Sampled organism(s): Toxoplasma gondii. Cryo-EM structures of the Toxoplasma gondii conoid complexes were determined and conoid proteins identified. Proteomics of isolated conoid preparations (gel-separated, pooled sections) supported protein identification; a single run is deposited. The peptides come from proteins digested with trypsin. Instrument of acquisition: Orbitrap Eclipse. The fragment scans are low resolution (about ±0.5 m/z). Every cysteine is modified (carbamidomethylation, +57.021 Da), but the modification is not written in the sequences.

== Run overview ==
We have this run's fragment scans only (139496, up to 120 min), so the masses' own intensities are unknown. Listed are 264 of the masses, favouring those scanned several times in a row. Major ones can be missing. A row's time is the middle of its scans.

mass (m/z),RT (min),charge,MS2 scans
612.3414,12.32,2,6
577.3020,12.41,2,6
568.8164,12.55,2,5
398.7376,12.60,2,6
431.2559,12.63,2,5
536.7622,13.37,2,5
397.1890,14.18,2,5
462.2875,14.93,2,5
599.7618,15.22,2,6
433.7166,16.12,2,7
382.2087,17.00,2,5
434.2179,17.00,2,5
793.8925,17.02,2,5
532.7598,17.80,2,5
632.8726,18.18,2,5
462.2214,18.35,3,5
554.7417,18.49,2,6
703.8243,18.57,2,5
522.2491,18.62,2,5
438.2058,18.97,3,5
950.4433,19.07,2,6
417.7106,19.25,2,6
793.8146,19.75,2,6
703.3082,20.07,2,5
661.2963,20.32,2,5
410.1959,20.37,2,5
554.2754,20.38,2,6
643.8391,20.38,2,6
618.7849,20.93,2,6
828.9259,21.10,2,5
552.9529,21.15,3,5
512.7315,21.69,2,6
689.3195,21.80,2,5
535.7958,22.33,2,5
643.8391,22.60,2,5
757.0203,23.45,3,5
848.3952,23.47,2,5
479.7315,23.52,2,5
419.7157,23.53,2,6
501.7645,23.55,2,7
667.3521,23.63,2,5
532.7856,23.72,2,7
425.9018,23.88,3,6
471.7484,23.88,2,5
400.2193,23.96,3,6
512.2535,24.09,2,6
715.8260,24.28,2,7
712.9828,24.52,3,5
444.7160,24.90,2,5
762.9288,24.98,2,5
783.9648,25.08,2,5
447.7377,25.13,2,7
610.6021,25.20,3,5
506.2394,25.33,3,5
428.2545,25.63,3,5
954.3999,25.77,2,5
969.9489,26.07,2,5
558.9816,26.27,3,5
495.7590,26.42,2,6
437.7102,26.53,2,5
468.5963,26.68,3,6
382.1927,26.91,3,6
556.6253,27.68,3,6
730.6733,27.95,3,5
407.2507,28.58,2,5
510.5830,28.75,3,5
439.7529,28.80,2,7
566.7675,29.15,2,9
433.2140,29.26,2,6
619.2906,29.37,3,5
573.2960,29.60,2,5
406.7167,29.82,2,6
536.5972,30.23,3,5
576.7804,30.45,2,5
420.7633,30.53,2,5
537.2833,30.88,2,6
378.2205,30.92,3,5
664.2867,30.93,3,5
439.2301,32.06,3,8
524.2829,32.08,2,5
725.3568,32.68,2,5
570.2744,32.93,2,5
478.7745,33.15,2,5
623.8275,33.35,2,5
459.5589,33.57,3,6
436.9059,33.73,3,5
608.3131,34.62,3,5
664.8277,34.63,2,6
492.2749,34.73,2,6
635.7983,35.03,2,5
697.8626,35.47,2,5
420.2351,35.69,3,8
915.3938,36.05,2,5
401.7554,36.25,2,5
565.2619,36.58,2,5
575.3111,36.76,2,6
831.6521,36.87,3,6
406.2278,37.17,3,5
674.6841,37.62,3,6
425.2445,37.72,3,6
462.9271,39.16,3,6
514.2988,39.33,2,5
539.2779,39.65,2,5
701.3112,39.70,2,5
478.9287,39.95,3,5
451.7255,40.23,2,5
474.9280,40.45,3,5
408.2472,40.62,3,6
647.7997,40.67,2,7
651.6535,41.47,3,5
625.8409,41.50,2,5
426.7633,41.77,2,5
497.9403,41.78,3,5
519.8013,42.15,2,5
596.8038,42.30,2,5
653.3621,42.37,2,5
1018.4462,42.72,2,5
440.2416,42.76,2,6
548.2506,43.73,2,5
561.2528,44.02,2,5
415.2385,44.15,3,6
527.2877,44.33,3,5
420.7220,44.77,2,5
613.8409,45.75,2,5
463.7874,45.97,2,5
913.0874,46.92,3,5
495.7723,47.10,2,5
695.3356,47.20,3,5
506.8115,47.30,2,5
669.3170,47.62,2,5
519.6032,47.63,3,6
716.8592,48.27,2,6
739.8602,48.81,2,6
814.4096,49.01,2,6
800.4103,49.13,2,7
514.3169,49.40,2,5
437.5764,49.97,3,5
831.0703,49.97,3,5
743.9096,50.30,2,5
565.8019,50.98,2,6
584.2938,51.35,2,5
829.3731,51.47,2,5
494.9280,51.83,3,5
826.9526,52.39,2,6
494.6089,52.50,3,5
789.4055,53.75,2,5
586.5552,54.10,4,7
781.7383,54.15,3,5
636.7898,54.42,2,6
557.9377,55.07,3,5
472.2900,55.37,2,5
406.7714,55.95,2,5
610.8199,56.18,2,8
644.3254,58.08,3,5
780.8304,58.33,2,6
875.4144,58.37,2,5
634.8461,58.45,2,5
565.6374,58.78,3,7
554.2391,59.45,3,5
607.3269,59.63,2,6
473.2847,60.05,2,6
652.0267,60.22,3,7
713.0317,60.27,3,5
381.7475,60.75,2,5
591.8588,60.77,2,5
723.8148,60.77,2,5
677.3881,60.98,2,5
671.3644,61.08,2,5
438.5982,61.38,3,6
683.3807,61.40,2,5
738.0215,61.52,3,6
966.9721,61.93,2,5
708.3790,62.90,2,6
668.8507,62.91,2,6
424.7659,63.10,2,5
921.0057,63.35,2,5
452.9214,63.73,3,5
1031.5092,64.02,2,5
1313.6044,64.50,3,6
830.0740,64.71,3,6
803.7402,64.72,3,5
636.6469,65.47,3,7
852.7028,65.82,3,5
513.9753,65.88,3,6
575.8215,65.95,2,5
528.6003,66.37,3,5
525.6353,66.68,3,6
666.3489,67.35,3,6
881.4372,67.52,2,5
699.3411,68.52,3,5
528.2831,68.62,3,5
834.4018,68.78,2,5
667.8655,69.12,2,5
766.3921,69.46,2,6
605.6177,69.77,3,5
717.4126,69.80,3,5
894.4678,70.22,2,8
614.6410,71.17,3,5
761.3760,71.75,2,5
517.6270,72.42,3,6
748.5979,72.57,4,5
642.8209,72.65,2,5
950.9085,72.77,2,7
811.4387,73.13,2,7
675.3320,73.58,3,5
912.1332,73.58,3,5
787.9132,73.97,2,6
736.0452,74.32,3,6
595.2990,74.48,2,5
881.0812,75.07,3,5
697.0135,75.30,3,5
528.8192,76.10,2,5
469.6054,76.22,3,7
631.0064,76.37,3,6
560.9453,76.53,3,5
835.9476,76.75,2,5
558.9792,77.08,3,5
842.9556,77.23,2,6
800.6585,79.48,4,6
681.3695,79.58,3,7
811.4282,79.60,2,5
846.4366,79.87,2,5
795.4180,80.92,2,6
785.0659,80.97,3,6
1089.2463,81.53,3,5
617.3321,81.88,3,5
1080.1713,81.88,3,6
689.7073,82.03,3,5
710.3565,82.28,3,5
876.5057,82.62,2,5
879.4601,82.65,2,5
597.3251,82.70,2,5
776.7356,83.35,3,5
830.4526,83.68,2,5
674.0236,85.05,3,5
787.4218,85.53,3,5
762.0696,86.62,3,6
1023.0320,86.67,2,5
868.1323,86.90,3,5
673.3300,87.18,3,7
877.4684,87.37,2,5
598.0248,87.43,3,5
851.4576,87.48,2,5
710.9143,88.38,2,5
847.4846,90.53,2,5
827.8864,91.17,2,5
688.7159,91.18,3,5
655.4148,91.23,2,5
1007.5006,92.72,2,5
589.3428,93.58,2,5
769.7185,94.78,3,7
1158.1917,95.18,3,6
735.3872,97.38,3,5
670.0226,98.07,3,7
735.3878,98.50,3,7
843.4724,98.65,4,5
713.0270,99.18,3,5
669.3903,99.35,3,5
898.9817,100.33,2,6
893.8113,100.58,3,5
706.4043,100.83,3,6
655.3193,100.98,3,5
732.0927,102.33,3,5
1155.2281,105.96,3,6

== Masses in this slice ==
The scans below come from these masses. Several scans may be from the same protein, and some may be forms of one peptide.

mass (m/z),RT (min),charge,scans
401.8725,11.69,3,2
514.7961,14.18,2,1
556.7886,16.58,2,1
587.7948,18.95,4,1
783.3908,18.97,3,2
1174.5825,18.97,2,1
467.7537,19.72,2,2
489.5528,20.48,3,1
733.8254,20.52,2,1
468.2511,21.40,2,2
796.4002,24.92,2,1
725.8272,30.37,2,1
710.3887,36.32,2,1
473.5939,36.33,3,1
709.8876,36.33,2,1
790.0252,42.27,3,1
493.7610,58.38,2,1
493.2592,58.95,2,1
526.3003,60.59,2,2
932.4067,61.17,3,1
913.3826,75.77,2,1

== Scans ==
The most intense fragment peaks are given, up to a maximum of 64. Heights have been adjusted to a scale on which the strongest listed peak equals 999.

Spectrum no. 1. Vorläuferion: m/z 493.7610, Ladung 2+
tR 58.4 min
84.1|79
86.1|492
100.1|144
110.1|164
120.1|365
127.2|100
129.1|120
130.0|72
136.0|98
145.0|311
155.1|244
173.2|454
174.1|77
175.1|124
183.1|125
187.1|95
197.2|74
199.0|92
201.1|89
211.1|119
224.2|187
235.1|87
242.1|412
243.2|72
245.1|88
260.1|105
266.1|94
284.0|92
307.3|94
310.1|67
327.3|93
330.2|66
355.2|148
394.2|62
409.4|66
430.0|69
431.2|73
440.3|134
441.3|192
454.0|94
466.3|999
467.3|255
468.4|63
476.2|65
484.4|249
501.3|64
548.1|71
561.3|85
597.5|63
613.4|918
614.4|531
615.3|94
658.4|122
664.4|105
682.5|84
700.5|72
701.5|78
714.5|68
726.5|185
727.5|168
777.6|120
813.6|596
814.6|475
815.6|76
Interpreted peaks:
175.1  y1
409.4  y3
466.3  y4
613.4  y5
307.3  y5^2
726.5  y6
813.6  y7
173.2  b2
260.1  b3
155.1  b2-18
242.1  b3-18
355.2  b4-18
145.0  a2
484.4  precursor-18^2
86.1  imm. L/I
120.1  imm. F
467.3  y4 13C
Putative peptide: ATSLFGFSR isolated at M+1, 99%
Source protein: Transmembrane protein (TGRH88_011190, A0A7J6KCB2)

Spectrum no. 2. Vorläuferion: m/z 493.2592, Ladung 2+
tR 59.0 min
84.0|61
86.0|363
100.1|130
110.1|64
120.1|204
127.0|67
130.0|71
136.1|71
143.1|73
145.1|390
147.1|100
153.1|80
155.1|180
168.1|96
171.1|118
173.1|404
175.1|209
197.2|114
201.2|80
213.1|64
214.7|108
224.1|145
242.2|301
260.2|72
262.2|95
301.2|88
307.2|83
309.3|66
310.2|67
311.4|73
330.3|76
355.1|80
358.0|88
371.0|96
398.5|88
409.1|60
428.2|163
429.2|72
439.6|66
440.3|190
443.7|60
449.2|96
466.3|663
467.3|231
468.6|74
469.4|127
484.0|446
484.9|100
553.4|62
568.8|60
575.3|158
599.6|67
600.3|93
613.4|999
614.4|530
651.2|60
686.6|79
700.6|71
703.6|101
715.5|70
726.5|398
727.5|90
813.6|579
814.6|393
Interpreted peaks:
175.1  y1
262.2  y2
409.1  y3
466.3  y4
613.4  y5
307.2  y5^2
726.5  y6
813.6  y7
173.1  b2
260.2  b3
155.1  b2-18
242.2  b3-18
145.1  a2
484.0  precursor-18^2
86.0  imm. L/I
120.1  imm. F
467.3  y4 13C
614.4  y5 13C
727.5  y6 13C
814.6  y7 13C
Putative peptide: ATSLFGFSR, 99%
Source protein: Transmembrane protein (TGRH88_011190, A0A7J6KCB2)

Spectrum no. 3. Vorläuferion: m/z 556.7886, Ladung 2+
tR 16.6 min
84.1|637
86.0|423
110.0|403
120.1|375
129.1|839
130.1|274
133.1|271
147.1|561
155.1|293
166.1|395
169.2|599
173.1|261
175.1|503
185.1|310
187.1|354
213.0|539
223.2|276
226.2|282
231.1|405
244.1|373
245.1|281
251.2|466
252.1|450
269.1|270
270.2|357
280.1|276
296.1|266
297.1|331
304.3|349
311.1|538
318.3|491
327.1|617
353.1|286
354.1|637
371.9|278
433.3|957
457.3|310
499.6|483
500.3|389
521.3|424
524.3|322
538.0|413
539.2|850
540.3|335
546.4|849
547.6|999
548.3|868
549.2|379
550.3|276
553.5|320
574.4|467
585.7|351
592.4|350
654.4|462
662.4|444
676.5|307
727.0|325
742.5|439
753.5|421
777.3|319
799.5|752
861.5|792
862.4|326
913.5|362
Interpreted peaks:
147.1  y1
318.3  y3
433.3  y4
546.4  y5
742.5  y7
371.9  y7^2
799.5  y8
129.1  y1-18
226.2  b3-17
296.1  b4-18
353.1  b5-18
86.0  imm. L/I
Putative peptide: QGGAGPVLN[Deamidated]GNK, 95%
Source protein: Polyadenylate-binding protein (TGME49_224850, S8GEW7)

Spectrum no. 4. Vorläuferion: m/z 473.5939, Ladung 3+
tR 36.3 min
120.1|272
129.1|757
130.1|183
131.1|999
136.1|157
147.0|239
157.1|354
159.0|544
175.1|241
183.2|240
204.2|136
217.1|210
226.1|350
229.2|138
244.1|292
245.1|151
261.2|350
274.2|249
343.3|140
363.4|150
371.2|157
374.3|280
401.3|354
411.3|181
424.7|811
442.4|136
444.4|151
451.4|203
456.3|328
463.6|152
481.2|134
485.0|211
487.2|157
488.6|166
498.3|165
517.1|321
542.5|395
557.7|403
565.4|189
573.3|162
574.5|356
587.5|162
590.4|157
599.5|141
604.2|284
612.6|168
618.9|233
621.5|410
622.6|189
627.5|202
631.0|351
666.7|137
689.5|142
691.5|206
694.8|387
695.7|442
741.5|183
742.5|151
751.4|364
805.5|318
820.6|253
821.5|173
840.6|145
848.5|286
Interpreted peaks:
147.0  y1
204.2  y2
261.2  y3
374.3  y4
487.2  y5
691.5  y7
805.5  y8
517.1  y10^2
574.5  y11^2
631.0  y12^2
666.7  y13^2
159.0  b2
129.1  y1-18
498.3  b5-17
131.1  a2
Putative peptide: SAIDKVNGM[Oxidation]LIGGK, 99%
Source protein: Polyadenylate-binding protein (TGME49_224850, S8GEW7)

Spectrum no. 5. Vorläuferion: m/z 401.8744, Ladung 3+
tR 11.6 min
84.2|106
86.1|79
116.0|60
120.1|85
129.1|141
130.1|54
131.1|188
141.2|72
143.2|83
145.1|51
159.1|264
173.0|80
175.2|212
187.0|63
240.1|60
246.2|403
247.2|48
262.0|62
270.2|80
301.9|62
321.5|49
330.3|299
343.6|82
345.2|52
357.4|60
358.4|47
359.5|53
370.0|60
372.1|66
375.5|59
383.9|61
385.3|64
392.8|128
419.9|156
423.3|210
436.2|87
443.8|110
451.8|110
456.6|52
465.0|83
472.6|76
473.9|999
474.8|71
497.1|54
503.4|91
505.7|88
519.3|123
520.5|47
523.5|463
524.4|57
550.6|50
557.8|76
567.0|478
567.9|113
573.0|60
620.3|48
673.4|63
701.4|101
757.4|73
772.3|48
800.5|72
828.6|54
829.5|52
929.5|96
Interpreted peaks:
330.3  y6^2
173.0  b3^2
473.9  y4 or b4
Putative peptide: RTSEAGQGEIR, 85%
Source protein: Uncharacterized protein (TGME49_260390, S8GLR0)

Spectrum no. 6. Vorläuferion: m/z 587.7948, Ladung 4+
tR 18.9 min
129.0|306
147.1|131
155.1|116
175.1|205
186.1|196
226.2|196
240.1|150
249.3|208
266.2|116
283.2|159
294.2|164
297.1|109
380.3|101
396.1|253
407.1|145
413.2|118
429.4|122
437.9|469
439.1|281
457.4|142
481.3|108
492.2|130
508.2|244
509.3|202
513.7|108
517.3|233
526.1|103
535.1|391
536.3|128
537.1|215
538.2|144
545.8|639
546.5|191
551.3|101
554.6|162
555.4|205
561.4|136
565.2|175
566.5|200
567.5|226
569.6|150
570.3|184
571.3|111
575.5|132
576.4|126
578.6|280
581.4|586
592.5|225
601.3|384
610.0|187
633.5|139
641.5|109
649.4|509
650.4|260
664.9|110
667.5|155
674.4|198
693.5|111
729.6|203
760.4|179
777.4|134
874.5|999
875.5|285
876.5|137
Interpreted peaks:
147.1  y1
294.2  y2
535.1  y5
592.5  y6
649.4  y7
777.4  y8
874.5  y9
437.9  y9^2
266.2  b2
413.2  b3
545.8  b11^2
610.0  b12^2
760.4  y8-17
517.3  b10^2 or y5-18
536.3  y5 13C
650.4  y7 13C
875.5  y9 13C
Putative peptide: QHM[Oxidation]IGPKPGAGQQQPQGGPGSFK, 99%
Source protein: Polyadenylate-binding protein (TGME49_224850, S8GEW7)

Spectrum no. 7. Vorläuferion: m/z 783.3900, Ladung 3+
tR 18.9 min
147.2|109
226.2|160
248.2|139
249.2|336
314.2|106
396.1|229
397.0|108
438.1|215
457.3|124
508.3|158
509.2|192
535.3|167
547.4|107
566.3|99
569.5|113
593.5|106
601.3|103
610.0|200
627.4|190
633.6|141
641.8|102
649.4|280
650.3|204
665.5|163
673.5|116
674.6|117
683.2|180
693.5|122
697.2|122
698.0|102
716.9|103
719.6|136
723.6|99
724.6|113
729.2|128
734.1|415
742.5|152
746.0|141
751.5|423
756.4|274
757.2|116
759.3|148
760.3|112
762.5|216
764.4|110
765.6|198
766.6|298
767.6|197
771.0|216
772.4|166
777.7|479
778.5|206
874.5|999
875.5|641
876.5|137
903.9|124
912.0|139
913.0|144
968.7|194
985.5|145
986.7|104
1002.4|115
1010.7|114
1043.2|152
Same neutral mass as scan 6, at another charge and at about the same time. Recurring here: scan 6's b12^2, y1, y5, y7 and y9.
Interpreted peaks:
147.2  y1
438.1  y4
535.3  y5
649.4  y7
874.5  y9
1002.4  y10
771.0  y16^2
912.0  y19^2
968.7  y20^2
610.0  b12^2
248.2  b2-18
249.2  b2-17
509.2  b4-17
875.5  y9 13C
Putative peptide: QHM[Oxidation]IGPKPGAGQQQPQGGPGSFK, 99%
Source protein: Polyadenylate-binding protein (TGME49_224850, S8GEW7)

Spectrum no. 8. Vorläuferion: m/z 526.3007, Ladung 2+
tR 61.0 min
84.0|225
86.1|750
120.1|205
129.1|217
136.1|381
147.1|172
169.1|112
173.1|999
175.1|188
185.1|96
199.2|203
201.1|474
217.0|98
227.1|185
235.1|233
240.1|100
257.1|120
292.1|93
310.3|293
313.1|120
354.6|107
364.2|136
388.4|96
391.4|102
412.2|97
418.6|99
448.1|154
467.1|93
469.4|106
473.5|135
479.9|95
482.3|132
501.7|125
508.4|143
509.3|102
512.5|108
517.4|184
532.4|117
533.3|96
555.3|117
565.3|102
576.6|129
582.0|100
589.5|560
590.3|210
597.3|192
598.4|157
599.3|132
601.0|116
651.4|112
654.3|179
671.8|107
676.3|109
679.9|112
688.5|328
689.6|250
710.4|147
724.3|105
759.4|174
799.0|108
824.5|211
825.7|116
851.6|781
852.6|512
Interpreted peaks:
175.1  y1
532.4  y4
589.5  y5
688.5  y6
851.6  y7
201.1  b2
364.2  b3
173.1  a2
517.4  precursor-18^2
86.1  imm. L/I
120.1  imm. F
136.1  imm. Y
590.3  y5 13C
852.6  y7 13C
Putative peptide: TVYVGPFIR, 80%
Source protein: Polyadenylate-binding protein (TGME49_224850, S8GEW7), if the peptide is right

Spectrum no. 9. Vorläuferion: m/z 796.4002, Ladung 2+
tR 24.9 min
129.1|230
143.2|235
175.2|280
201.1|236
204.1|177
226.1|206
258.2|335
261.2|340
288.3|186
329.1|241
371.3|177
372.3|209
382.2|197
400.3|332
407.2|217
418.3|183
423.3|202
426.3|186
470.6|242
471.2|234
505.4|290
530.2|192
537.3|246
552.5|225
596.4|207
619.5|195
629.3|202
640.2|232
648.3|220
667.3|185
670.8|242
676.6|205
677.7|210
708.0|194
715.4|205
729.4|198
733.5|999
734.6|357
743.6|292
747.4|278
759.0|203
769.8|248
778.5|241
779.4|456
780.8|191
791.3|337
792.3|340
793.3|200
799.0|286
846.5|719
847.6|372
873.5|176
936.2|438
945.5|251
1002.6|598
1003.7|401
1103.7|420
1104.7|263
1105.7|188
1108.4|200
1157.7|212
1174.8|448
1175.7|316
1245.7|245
Interpreted peaks:
204.1  y2
505.4  y5
619.5  y6
676.6  y7
733.5  y8
846.5  y9
945.5  y10
1002.6  y11
1103.7  y12
552.5  y12^2
1174.8  y13
1245.7  y14
418.3  b5
715.4  y8-18
1157.7  y13-17
258.2  b3-18
329.1  b4-18
400.3  b5-18
471.2  b6-18
629.3  b8-18
734.6  y8 13C
847.6  y9 13C
1003.7  y11 13C
1104.7  y12 13C
1175.7  y13 13C
Putative peptide: TSSAAATGVIGGNATEGK, 99%
Source protein: Transmembrane protein (TGRH88_011190, A0A7J6KCB2)

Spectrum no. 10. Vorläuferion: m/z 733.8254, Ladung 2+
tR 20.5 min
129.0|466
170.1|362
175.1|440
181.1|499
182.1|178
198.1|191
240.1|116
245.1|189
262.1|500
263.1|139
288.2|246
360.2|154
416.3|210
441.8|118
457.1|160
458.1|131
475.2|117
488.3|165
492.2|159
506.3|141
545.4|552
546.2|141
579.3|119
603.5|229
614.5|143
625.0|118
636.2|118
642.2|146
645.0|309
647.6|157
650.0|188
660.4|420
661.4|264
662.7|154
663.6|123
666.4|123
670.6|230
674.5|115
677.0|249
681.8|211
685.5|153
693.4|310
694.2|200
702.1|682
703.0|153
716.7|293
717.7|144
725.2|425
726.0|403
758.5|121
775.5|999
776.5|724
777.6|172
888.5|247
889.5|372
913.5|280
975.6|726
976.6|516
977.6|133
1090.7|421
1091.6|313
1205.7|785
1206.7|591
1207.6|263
Interpreted peaks:
175.1  y1
288.2  y2
416.3  y3
545.4  y4
660.4  y5
775.5  y6
888.5  y7
975.6  y8
488.3  y8^2
1090.7  y9
1205.7  y10
603.5  y10^2
677.0  y11^2
262.1  b2
492.2  b4
579.3  b5
758.5  y6-17
245.1  b2-17
360.2  b3-17
475.2  b4-17
725.2  precursor-18^2
546.2  y4 13C
976.6  y8 13C
1091.6  y9 13C
1206.7  y10 13C
Putative peptide: NM[Oxidation]DDSIDDEKLR, 99%
Source protein: Polyadenylate-binding protein (TGME49_224850, S8GEW7)

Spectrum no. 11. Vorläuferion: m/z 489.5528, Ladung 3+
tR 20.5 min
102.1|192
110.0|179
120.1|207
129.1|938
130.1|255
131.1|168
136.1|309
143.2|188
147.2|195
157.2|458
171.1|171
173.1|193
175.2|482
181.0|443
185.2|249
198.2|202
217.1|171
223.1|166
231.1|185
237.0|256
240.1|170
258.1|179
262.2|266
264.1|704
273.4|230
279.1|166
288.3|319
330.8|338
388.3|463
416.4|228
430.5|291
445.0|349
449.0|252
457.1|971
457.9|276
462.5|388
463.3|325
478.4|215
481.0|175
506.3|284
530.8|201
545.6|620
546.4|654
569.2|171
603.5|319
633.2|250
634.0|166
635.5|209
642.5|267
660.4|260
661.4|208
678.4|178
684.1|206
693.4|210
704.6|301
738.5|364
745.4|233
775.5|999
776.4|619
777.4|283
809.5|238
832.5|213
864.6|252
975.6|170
Same neutral mass as scan 10, in a different charge state and at about the same time. Recurring here: scan 10's y1, y2, y3, y4, y5, y6, y8 and y10^2.
Interpreted peaks:
175.2  y1
288.3  y2
416.4  y3
545.6  y4
273.4  y4^2
660.4  y5
330.8  y5^2
775.5  y6
388.3  y6^2
445.0  y7^2
975.6  y8
603.5  y10^2
262.2  b2
157.2  y1-18
642.5  y5-18
776.4  y6 13C
Putative peptide: NM[Oxidation]DDSIDDEKLR, 99%
Source protein: Polyadenylate-binding protein (TGME49_224850, S8GEW7)

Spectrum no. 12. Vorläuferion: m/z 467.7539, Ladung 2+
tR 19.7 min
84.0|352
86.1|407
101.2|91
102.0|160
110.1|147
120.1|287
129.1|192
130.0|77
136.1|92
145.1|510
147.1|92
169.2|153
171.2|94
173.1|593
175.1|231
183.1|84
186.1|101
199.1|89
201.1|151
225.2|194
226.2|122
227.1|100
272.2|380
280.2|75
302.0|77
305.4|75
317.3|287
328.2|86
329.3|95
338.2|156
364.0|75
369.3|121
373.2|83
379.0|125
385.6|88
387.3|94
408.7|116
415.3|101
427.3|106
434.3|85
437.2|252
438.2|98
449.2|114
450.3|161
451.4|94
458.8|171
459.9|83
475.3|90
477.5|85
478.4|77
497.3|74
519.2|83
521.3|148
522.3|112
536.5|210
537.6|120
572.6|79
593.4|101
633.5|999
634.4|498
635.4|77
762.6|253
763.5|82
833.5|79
Interpreted peaks:
175.1  y1
338.2  y2
437.2  y3
536.5  y4
633.5  y5
317.3  y5^2
762.6  y6
833.5  y7
173.1  b2
302.0  b3
145.1  a2
458.8  precursor-18^2
136.1  imm. Y
438.2  y3 13C
634.4  y5 13C
763.5  y6 13C
Putative peptide: TAEPVVYR, 99%
Source protein: 30S ribosomal protein S16, putative (TGME49_318420, A0A125YN27)

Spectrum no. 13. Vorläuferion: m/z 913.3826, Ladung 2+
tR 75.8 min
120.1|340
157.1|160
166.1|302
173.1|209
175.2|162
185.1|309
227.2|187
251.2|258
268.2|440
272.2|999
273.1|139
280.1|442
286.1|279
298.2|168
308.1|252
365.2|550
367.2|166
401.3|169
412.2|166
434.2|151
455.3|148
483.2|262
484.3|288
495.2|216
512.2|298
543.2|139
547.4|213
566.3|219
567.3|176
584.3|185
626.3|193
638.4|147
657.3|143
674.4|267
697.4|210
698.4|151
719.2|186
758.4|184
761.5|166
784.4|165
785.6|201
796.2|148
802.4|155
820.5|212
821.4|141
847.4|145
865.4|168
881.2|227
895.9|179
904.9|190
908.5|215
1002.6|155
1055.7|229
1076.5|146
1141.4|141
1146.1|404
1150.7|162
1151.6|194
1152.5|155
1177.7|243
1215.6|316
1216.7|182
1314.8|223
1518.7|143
Interpreted peaks:
674.4  y6
761.5  y7
908.5  y8
1055.7  y9
1215.6  y10
1314.8  y11
1518.7  y13
308.1  b2
365.2  b3
512.2  b4
657.3  y6-17
280.1  a2
484.3  a4
120.1  imm. F
1216.7  y10 13C
Putative peptide: CFGFVCFM[Oxidation]SPEEATK, 99%
Source protein: Polyadenylate-binding protein (TGME49_224850, S8GEW7)

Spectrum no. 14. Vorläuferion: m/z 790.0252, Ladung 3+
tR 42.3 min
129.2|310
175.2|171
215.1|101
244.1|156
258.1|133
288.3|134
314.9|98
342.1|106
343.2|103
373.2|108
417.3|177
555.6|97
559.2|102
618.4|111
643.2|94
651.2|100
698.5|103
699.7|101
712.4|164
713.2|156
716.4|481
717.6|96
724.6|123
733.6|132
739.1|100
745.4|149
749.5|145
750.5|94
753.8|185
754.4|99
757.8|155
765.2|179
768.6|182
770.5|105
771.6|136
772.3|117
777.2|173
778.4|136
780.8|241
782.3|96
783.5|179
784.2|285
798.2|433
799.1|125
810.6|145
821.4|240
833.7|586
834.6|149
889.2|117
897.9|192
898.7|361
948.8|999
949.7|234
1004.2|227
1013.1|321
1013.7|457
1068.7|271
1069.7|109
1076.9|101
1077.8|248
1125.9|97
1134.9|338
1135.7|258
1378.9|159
Interpreted peaks: none made
Putative peptide: no confident match

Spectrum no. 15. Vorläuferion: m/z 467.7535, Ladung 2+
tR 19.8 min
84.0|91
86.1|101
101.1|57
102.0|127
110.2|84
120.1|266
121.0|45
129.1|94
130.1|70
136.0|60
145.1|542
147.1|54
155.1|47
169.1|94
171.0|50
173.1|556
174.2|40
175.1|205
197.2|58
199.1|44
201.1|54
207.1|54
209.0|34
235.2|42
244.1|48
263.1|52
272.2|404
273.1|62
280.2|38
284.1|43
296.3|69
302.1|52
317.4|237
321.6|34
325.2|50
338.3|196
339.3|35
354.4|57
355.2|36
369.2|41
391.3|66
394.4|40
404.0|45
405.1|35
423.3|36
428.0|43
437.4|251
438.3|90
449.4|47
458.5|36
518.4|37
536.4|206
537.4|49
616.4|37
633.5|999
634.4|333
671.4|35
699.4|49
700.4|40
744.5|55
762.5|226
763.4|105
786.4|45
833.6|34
Same precursor as scan 12 and at about the same time. Shared peaks include scan 12's b3, y1, y2, y3, y4, y5, y5^2 and y6.
Interpreted peaks:
175.1  y1
338.3  y2
437.4  y3
536.4  y4
633.5  y5
317.4  y5^2
762.5  y6
173.1  b2
302.1  b3
616.4  y5-17
744.5  y6-18
155.1  b2-18
284.1  b3-18
145.1  a2
136.0  imm. Y
438.3  y3 13C
537.4  y4 13C
634.4  y5 13C
763.4  y6 13C
Putative peptide: TAEPVVYR, 99%
Source protein: 30S ribosomal protein S16, putative (TGME49_318420, A0A125YN27)

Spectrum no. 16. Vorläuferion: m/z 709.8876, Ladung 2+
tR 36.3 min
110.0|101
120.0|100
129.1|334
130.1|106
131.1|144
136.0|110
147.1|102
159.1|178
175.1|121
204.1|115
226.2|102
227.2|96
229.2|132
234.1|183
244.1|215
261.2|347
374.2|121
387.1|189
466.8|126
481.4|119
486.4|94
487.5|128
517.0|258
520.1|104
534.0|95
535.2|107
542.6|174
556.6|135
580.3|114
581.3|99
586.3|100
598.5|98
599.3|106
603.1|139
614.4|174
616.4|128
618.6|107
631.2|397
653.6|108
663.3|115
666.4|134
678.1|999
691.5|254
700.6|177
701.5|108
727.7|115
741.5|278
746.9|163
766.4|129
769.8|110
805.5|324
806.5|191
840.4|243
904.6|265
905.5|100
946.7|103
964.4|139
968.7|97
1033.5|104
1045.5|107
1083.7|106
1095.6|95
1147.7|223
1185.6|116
Same neutral mass as scan 4, in a different charge state and at about the same time. Shared peaks include scan 4's y3, y4, y5, y7, y8, y10^2, y12^2 and y13^2.
Interpreted peaks:
147.1  y1
204.1  y2
261.2  y3
374.2  y4
487.5  y5
691.5  y7
805.5  y8
904.6  y9
517.0  y10^2
1147.7  y11
631.2  y12^2
666.4  y13^2
159.1  b2
387.1  b4
614.4  b6
1045.5  b10
129.1  y1-18
616.4  y6-18
131.1  a2
244.1  y3-17 or a3
806.5  y8 13C
905.5  y9 13C
Putative peptide: SAIDKVNGM[Oxidation]LIGGK, 99%
Source protein: Polyadenylate-binding protein (TGME49_224850, S8GEW7)

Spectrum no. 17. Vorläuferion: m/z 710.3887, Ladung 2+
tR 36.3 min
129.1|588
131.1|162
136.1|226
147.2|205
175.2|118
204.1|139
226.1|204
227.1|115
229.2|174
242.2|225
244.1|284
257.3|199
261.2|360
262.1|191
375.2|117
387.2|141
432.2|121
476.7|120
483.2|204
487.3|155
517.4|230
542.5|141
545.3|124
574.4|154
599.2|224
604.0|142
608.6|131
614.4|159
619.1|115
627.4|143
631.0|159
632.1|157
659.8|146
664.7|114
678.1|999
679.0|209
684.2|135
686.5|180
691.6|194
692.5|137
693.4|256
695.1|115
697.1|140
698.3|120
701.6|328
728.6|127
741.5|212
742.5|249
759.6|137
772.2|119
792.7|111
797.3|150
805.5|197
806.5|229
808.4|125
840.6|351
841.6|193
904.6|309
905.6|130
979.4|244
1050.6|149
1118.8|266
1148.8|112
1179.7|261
Interpreted peaks:
147.2  y1
204.1  y2
261.2  y3
691.6  y7
805.5  y8
904.6  y9
574.4  y11^2
631.0  y12^2
387.2  b4
614.4  b6
728.6  b7
129.1  y1-18
131.1  a2
244.1  a3 or y3-17
487.3  y5 or a5
905.6  y9 13C
Putative peptide: SAIDKVNGM[Oxidation]LIGGK isolated at M+1, 99%
Source protein: Polyadenylate-binding protein (TGME49_224850, S8GEW7)

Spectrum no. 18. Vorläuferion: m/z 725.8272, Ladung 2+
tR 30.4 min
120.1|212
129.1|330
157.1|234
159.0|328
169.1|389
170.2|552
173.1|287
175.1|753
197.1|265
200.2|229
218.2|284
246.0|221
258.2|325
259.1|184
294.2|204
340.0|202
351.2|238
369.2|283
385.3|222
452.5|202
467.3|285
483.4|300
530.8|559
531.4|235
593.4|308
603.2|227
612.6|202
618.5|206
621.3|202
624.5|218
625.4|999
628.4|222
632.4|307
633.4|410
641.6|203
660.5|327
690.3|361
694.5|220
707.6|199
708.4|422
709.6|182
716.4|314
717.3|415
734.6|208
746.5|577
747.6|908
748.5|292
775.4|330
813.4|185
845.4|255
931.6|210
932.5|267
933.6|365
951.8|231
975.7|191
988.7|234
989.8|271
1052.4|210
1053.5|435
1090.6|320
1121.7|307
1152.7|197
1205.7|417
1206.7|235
Against scan 10, this peptide measures about 16.00 Da lighter. Shared peaks include scan 10's y1, y5, y6, y8, y9 and y10.
Interpreted peaks:
175.1  y1
660.5  y5
775.4  y6
975.7  y8
1090.6  y9
1205.7  y10
157.1  y1-18
218.2  a2
716.4  precursor-18^2
1206.7  y10 13C
Putative peptide: NMDDSIDDEKLR, 90%
Source protein: Polyadenylate-binding protein (TGME49_224850, S8GEW7)

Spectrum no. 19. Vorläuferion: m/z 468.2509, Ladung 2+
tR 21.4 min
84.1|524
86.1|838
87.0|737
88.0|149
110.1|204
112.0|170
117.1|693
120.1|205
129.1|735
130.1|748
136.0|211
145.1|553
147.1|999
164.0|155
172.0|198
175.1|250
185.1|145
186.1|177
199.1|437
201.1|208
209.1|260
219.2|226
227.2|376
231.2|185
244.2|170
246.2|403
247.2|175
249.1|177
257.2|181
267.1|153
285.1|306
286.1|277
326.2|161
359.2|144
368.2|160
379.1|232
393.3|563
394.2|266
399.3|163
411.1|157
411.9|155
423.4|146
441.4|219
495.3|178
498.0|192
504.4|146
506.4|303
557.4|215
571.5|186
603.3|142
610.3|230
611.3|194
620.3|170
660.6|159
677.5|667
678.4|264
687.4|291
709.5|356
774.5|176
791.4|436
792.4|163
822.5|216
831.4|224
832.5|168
Interpreted peaks:
147.1  y1
246.2  y2
393.3  y3
506.4  y4
620.3  y5
677.5  y6
791.4  y7
145.1  b2
129.1  y1-18
603.3  y5-17
831.4  y8-17
117.1  a2
231.2  a3
86.1  imm. L/I
120.1  imm. F
678.4  y6 13C
792.4  y7 13C
Putative peptide: SGNGNIFVK, 99%
Source protein: Polyadenylate-binding protein (TGME49_224850, S8GEW7)

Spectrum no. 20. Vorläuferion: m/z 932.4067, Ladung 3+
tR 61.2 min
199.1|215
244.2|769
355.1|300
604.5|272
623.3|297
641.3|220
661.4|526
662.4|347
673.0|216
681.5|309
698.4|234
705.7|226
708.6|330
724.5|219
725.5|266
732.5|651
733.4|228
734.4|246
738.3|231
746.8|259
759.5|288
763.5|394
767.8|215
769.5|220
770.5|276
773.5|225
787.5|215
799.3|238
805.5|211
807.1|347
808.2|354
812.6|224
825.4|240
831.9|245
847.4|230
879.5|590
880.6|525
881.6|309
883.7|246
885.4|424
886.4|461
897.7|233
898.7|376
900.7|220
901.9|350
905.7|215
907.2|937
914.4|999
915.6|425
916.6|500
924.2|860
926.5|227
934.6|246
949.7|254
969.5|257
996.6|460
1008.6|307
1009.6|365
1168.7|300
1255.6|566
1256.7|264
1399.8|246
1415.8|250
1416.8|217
Interpreted peaks:
244.2  y2
604.5  y5
661.4  y6
732.5  y7
879.5  y8
1008.6  y9
1168.7  y10
1255.6  y11
1415.8  y12
708.6  y12^2
885.4  y15^2
949.7  y17^2
641.3  b7
799.3  b9
898.7  b10
969.5  b11
623.3  b7-18
724.5  b8-18
725.5  b8-17
1009.6  b12-17
805.5  b17-18^2
926.5  precursor-18^3
733.4  y7 13C
1256.7  y11 13C
1416.8  y12 13C
Putative peptide: EAPNTGATGVAGPEQCSCEFAGSCLPK, 99%
Source protein: Transmembrane protein (TGME49_273320, A0A125YGK7)

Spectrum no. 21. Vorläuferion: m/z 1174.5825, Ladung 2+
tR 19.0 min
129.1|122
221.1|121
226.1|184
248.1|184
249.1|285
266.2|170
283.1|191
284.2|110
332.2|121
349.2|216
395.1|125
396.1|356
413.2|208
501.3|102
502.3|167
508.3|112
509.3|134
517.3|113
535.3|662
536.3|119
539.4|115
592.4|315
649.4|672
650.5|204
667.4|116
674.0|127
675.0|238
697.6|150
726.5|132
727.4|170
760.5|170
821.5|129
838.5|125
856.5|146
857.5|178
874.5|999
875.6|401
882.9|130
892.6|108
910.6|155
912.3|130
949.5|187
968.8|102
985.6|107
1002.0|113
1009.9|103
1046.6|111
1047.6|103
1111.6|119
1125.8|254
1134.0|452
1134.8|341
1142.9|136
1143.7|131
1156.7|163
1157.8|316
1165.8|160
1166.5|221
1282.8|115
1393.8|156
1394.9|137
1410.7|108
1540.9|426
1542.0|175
Same neutral mass as scan 6, in a different charge state and at about the same time. Shared peaks include that scan's b2, b3, y5, y6, y7 and y9.
Interpreted peaks:
535.3  y5
592.4  y6
649.4  y7
874.5  y9
1540.9  y16
912.3  y19^2
968.8  y20^2
266.2  b2
413.2  b3
674.0  b13^2
129.1  y1-18
760.5  y8-17
856.5  y9-18
857.5  y9-17
985.6  y10-17
248.1  b2-18
249.1  b2-17
395.1  b3-18
396.1  b3-17
508.3  b4-18
509.3  b4-17
1165.8  precursor-18^2
536.3  y5 13C
650.5  y7 13C
875.6  y9 13C
1542.0  y16 13C
Putative peptide: QHM[Oxidation]IGPKPGAGQQQPQGGPGSFK, 90%
Source protein: Polyadenylate-binding protein (TGME49_224850, S8GEW7)

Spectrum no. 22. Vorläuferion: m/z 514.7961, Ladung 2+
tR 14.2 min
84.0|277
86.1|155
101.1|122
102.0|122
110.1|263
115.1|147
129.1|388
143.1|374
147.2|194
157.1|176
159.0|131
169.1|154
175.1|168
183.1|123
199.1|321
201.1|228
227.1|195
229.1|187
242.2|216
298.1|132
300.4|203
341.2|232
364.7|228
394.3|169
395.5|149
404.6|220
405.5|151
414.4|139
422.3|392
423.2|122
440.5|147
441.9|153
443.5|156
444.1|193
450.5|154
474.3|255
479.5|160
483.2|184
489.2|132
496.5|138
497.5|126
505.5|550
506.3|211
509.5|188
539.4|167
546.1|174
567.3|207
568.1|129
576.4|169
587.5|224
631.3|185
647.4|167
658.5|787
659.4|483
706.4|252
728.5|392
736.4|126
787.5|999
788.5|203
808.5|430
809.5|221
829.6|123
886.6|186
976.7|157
Interpreted peaks:
175.1  y1
474.3  y4
587.5  y5
658.5  y6
787.5  y7
394.3  y7^2
886.6  y8
479.5  y9^2
143.1  b2
242.2  b3
157.1  y1-18
115.1  a2
505.5  precursor-18^2
86.1  imm. L/I
788.5  y7 13C
Putative peptide: AAVEALNGKR, 99%
Source protein: Polyadenylate-binding protein (TGME49_224850, S8GEW7)

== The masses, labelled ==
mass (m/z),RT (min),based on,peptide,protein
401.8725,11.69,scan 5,RTSEAGQGEIR,Uncharacterized protein (S8GLR0)
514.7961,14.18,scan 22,AAVEALNGKR,Polyadenylate-binding protein (S8GEW7)
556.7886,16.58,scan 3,QGGAGPVLN[Deamidated]GNK,Polyadenylate-binding protein (S8GEW7)
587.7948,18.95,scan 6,QHM[Oxidation]IGPKPGAGQQQPQGGPGSFK,Polyadenylate-binding protein (S8GEW7)
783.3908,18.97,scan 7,QHM[Oxidation]IGPKPGAGQQQPQGGPGSFK,Polyadenylate-binding protein (S8GEW7)
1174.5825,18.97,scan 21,QHM[Oxidation]IGPKPGAGQQQPQGGPGSFK,Polyadenylate-binding protein (S8GEW7)
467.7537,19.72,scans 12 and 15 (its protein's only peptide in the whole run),TAEPVVYR,"30S ribosomal protein S16, putative (A0A125YN27) (rests on one peptide)"
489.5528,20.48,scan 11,NM[Oxidation]DDSIDDEKLR,Polyadenylate-binding protein (S8GEW7)
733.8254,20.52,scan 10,NM[Oxidation]DDSIDDEKLR,Polyadenylate-binding protein (S8GEW7)
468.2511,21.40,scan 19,SGNGNIFVK,Polyadenylate-binding protein (S8GEW7)
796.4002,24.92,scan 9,TSSAAATGVIGGNATEGK,Transmembrane protein (A0A7J6KCB2)
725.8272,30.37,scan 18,NMDDSIDDEKLR,Polyadenylate-binding protein (S8GEW7)
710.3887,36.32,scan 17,SAIDKVNGM[Oxidation]LIGGK isolated at M+1,Polyadenylate-binding protein (S8GEW7)
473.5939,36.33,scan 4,SAIDKVNGM[Oxidation]LIGGK,Polyadenylate-binding protein (S8GEW7)
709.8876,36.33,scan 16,SAIDKVNGM[Oxidation]LIGGK,Polyadenylate-binding protein (S8GEW7)
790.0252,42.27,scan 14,unlabelled,-
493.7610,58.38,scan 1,ATSLFGFSR isolated at M+1,Transmembrane protein (A0A7J6KCB2)
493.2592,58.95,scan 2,ATSLFGFSR,Transmembrane protein (A0A7J6KCB2)
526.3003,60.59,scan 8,TVYVGPFIR (uncertain),"Polyadenylate-binding protein (S8GEW7), if the peptide is right"
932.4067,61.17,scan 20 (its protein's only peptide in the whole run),EAPNTGATGVAGPEQCSCEFAGSCLPK,Transmembrane protein (A0A125YGK7) (rests on one peptide)
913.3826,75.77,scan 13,CFGFVCFM[Oxidation]SPEEATK,Polyadenylate-binding protein (S8GEW7)

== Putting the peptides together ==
- Scans 1, 2 and 9: 2 peptides of Transmembrane protein (TGRH88_011190, A0A7J6KCB2). These scans cover residues 115-123 and 155-172 of its 316 residues.
- Scans 3, 4, 6, 7, 10, 11, 13, 16, 17, 18, 19, 21 and 22: 7 peptides of Polyadenylate-binding protein (TGME49_224850, S8GEW7). These scans cover residues 168-176, 226-239, 315-324, 394-405, 429-443 and 616-650 of its 768 residues. Scan 8 may belong here too.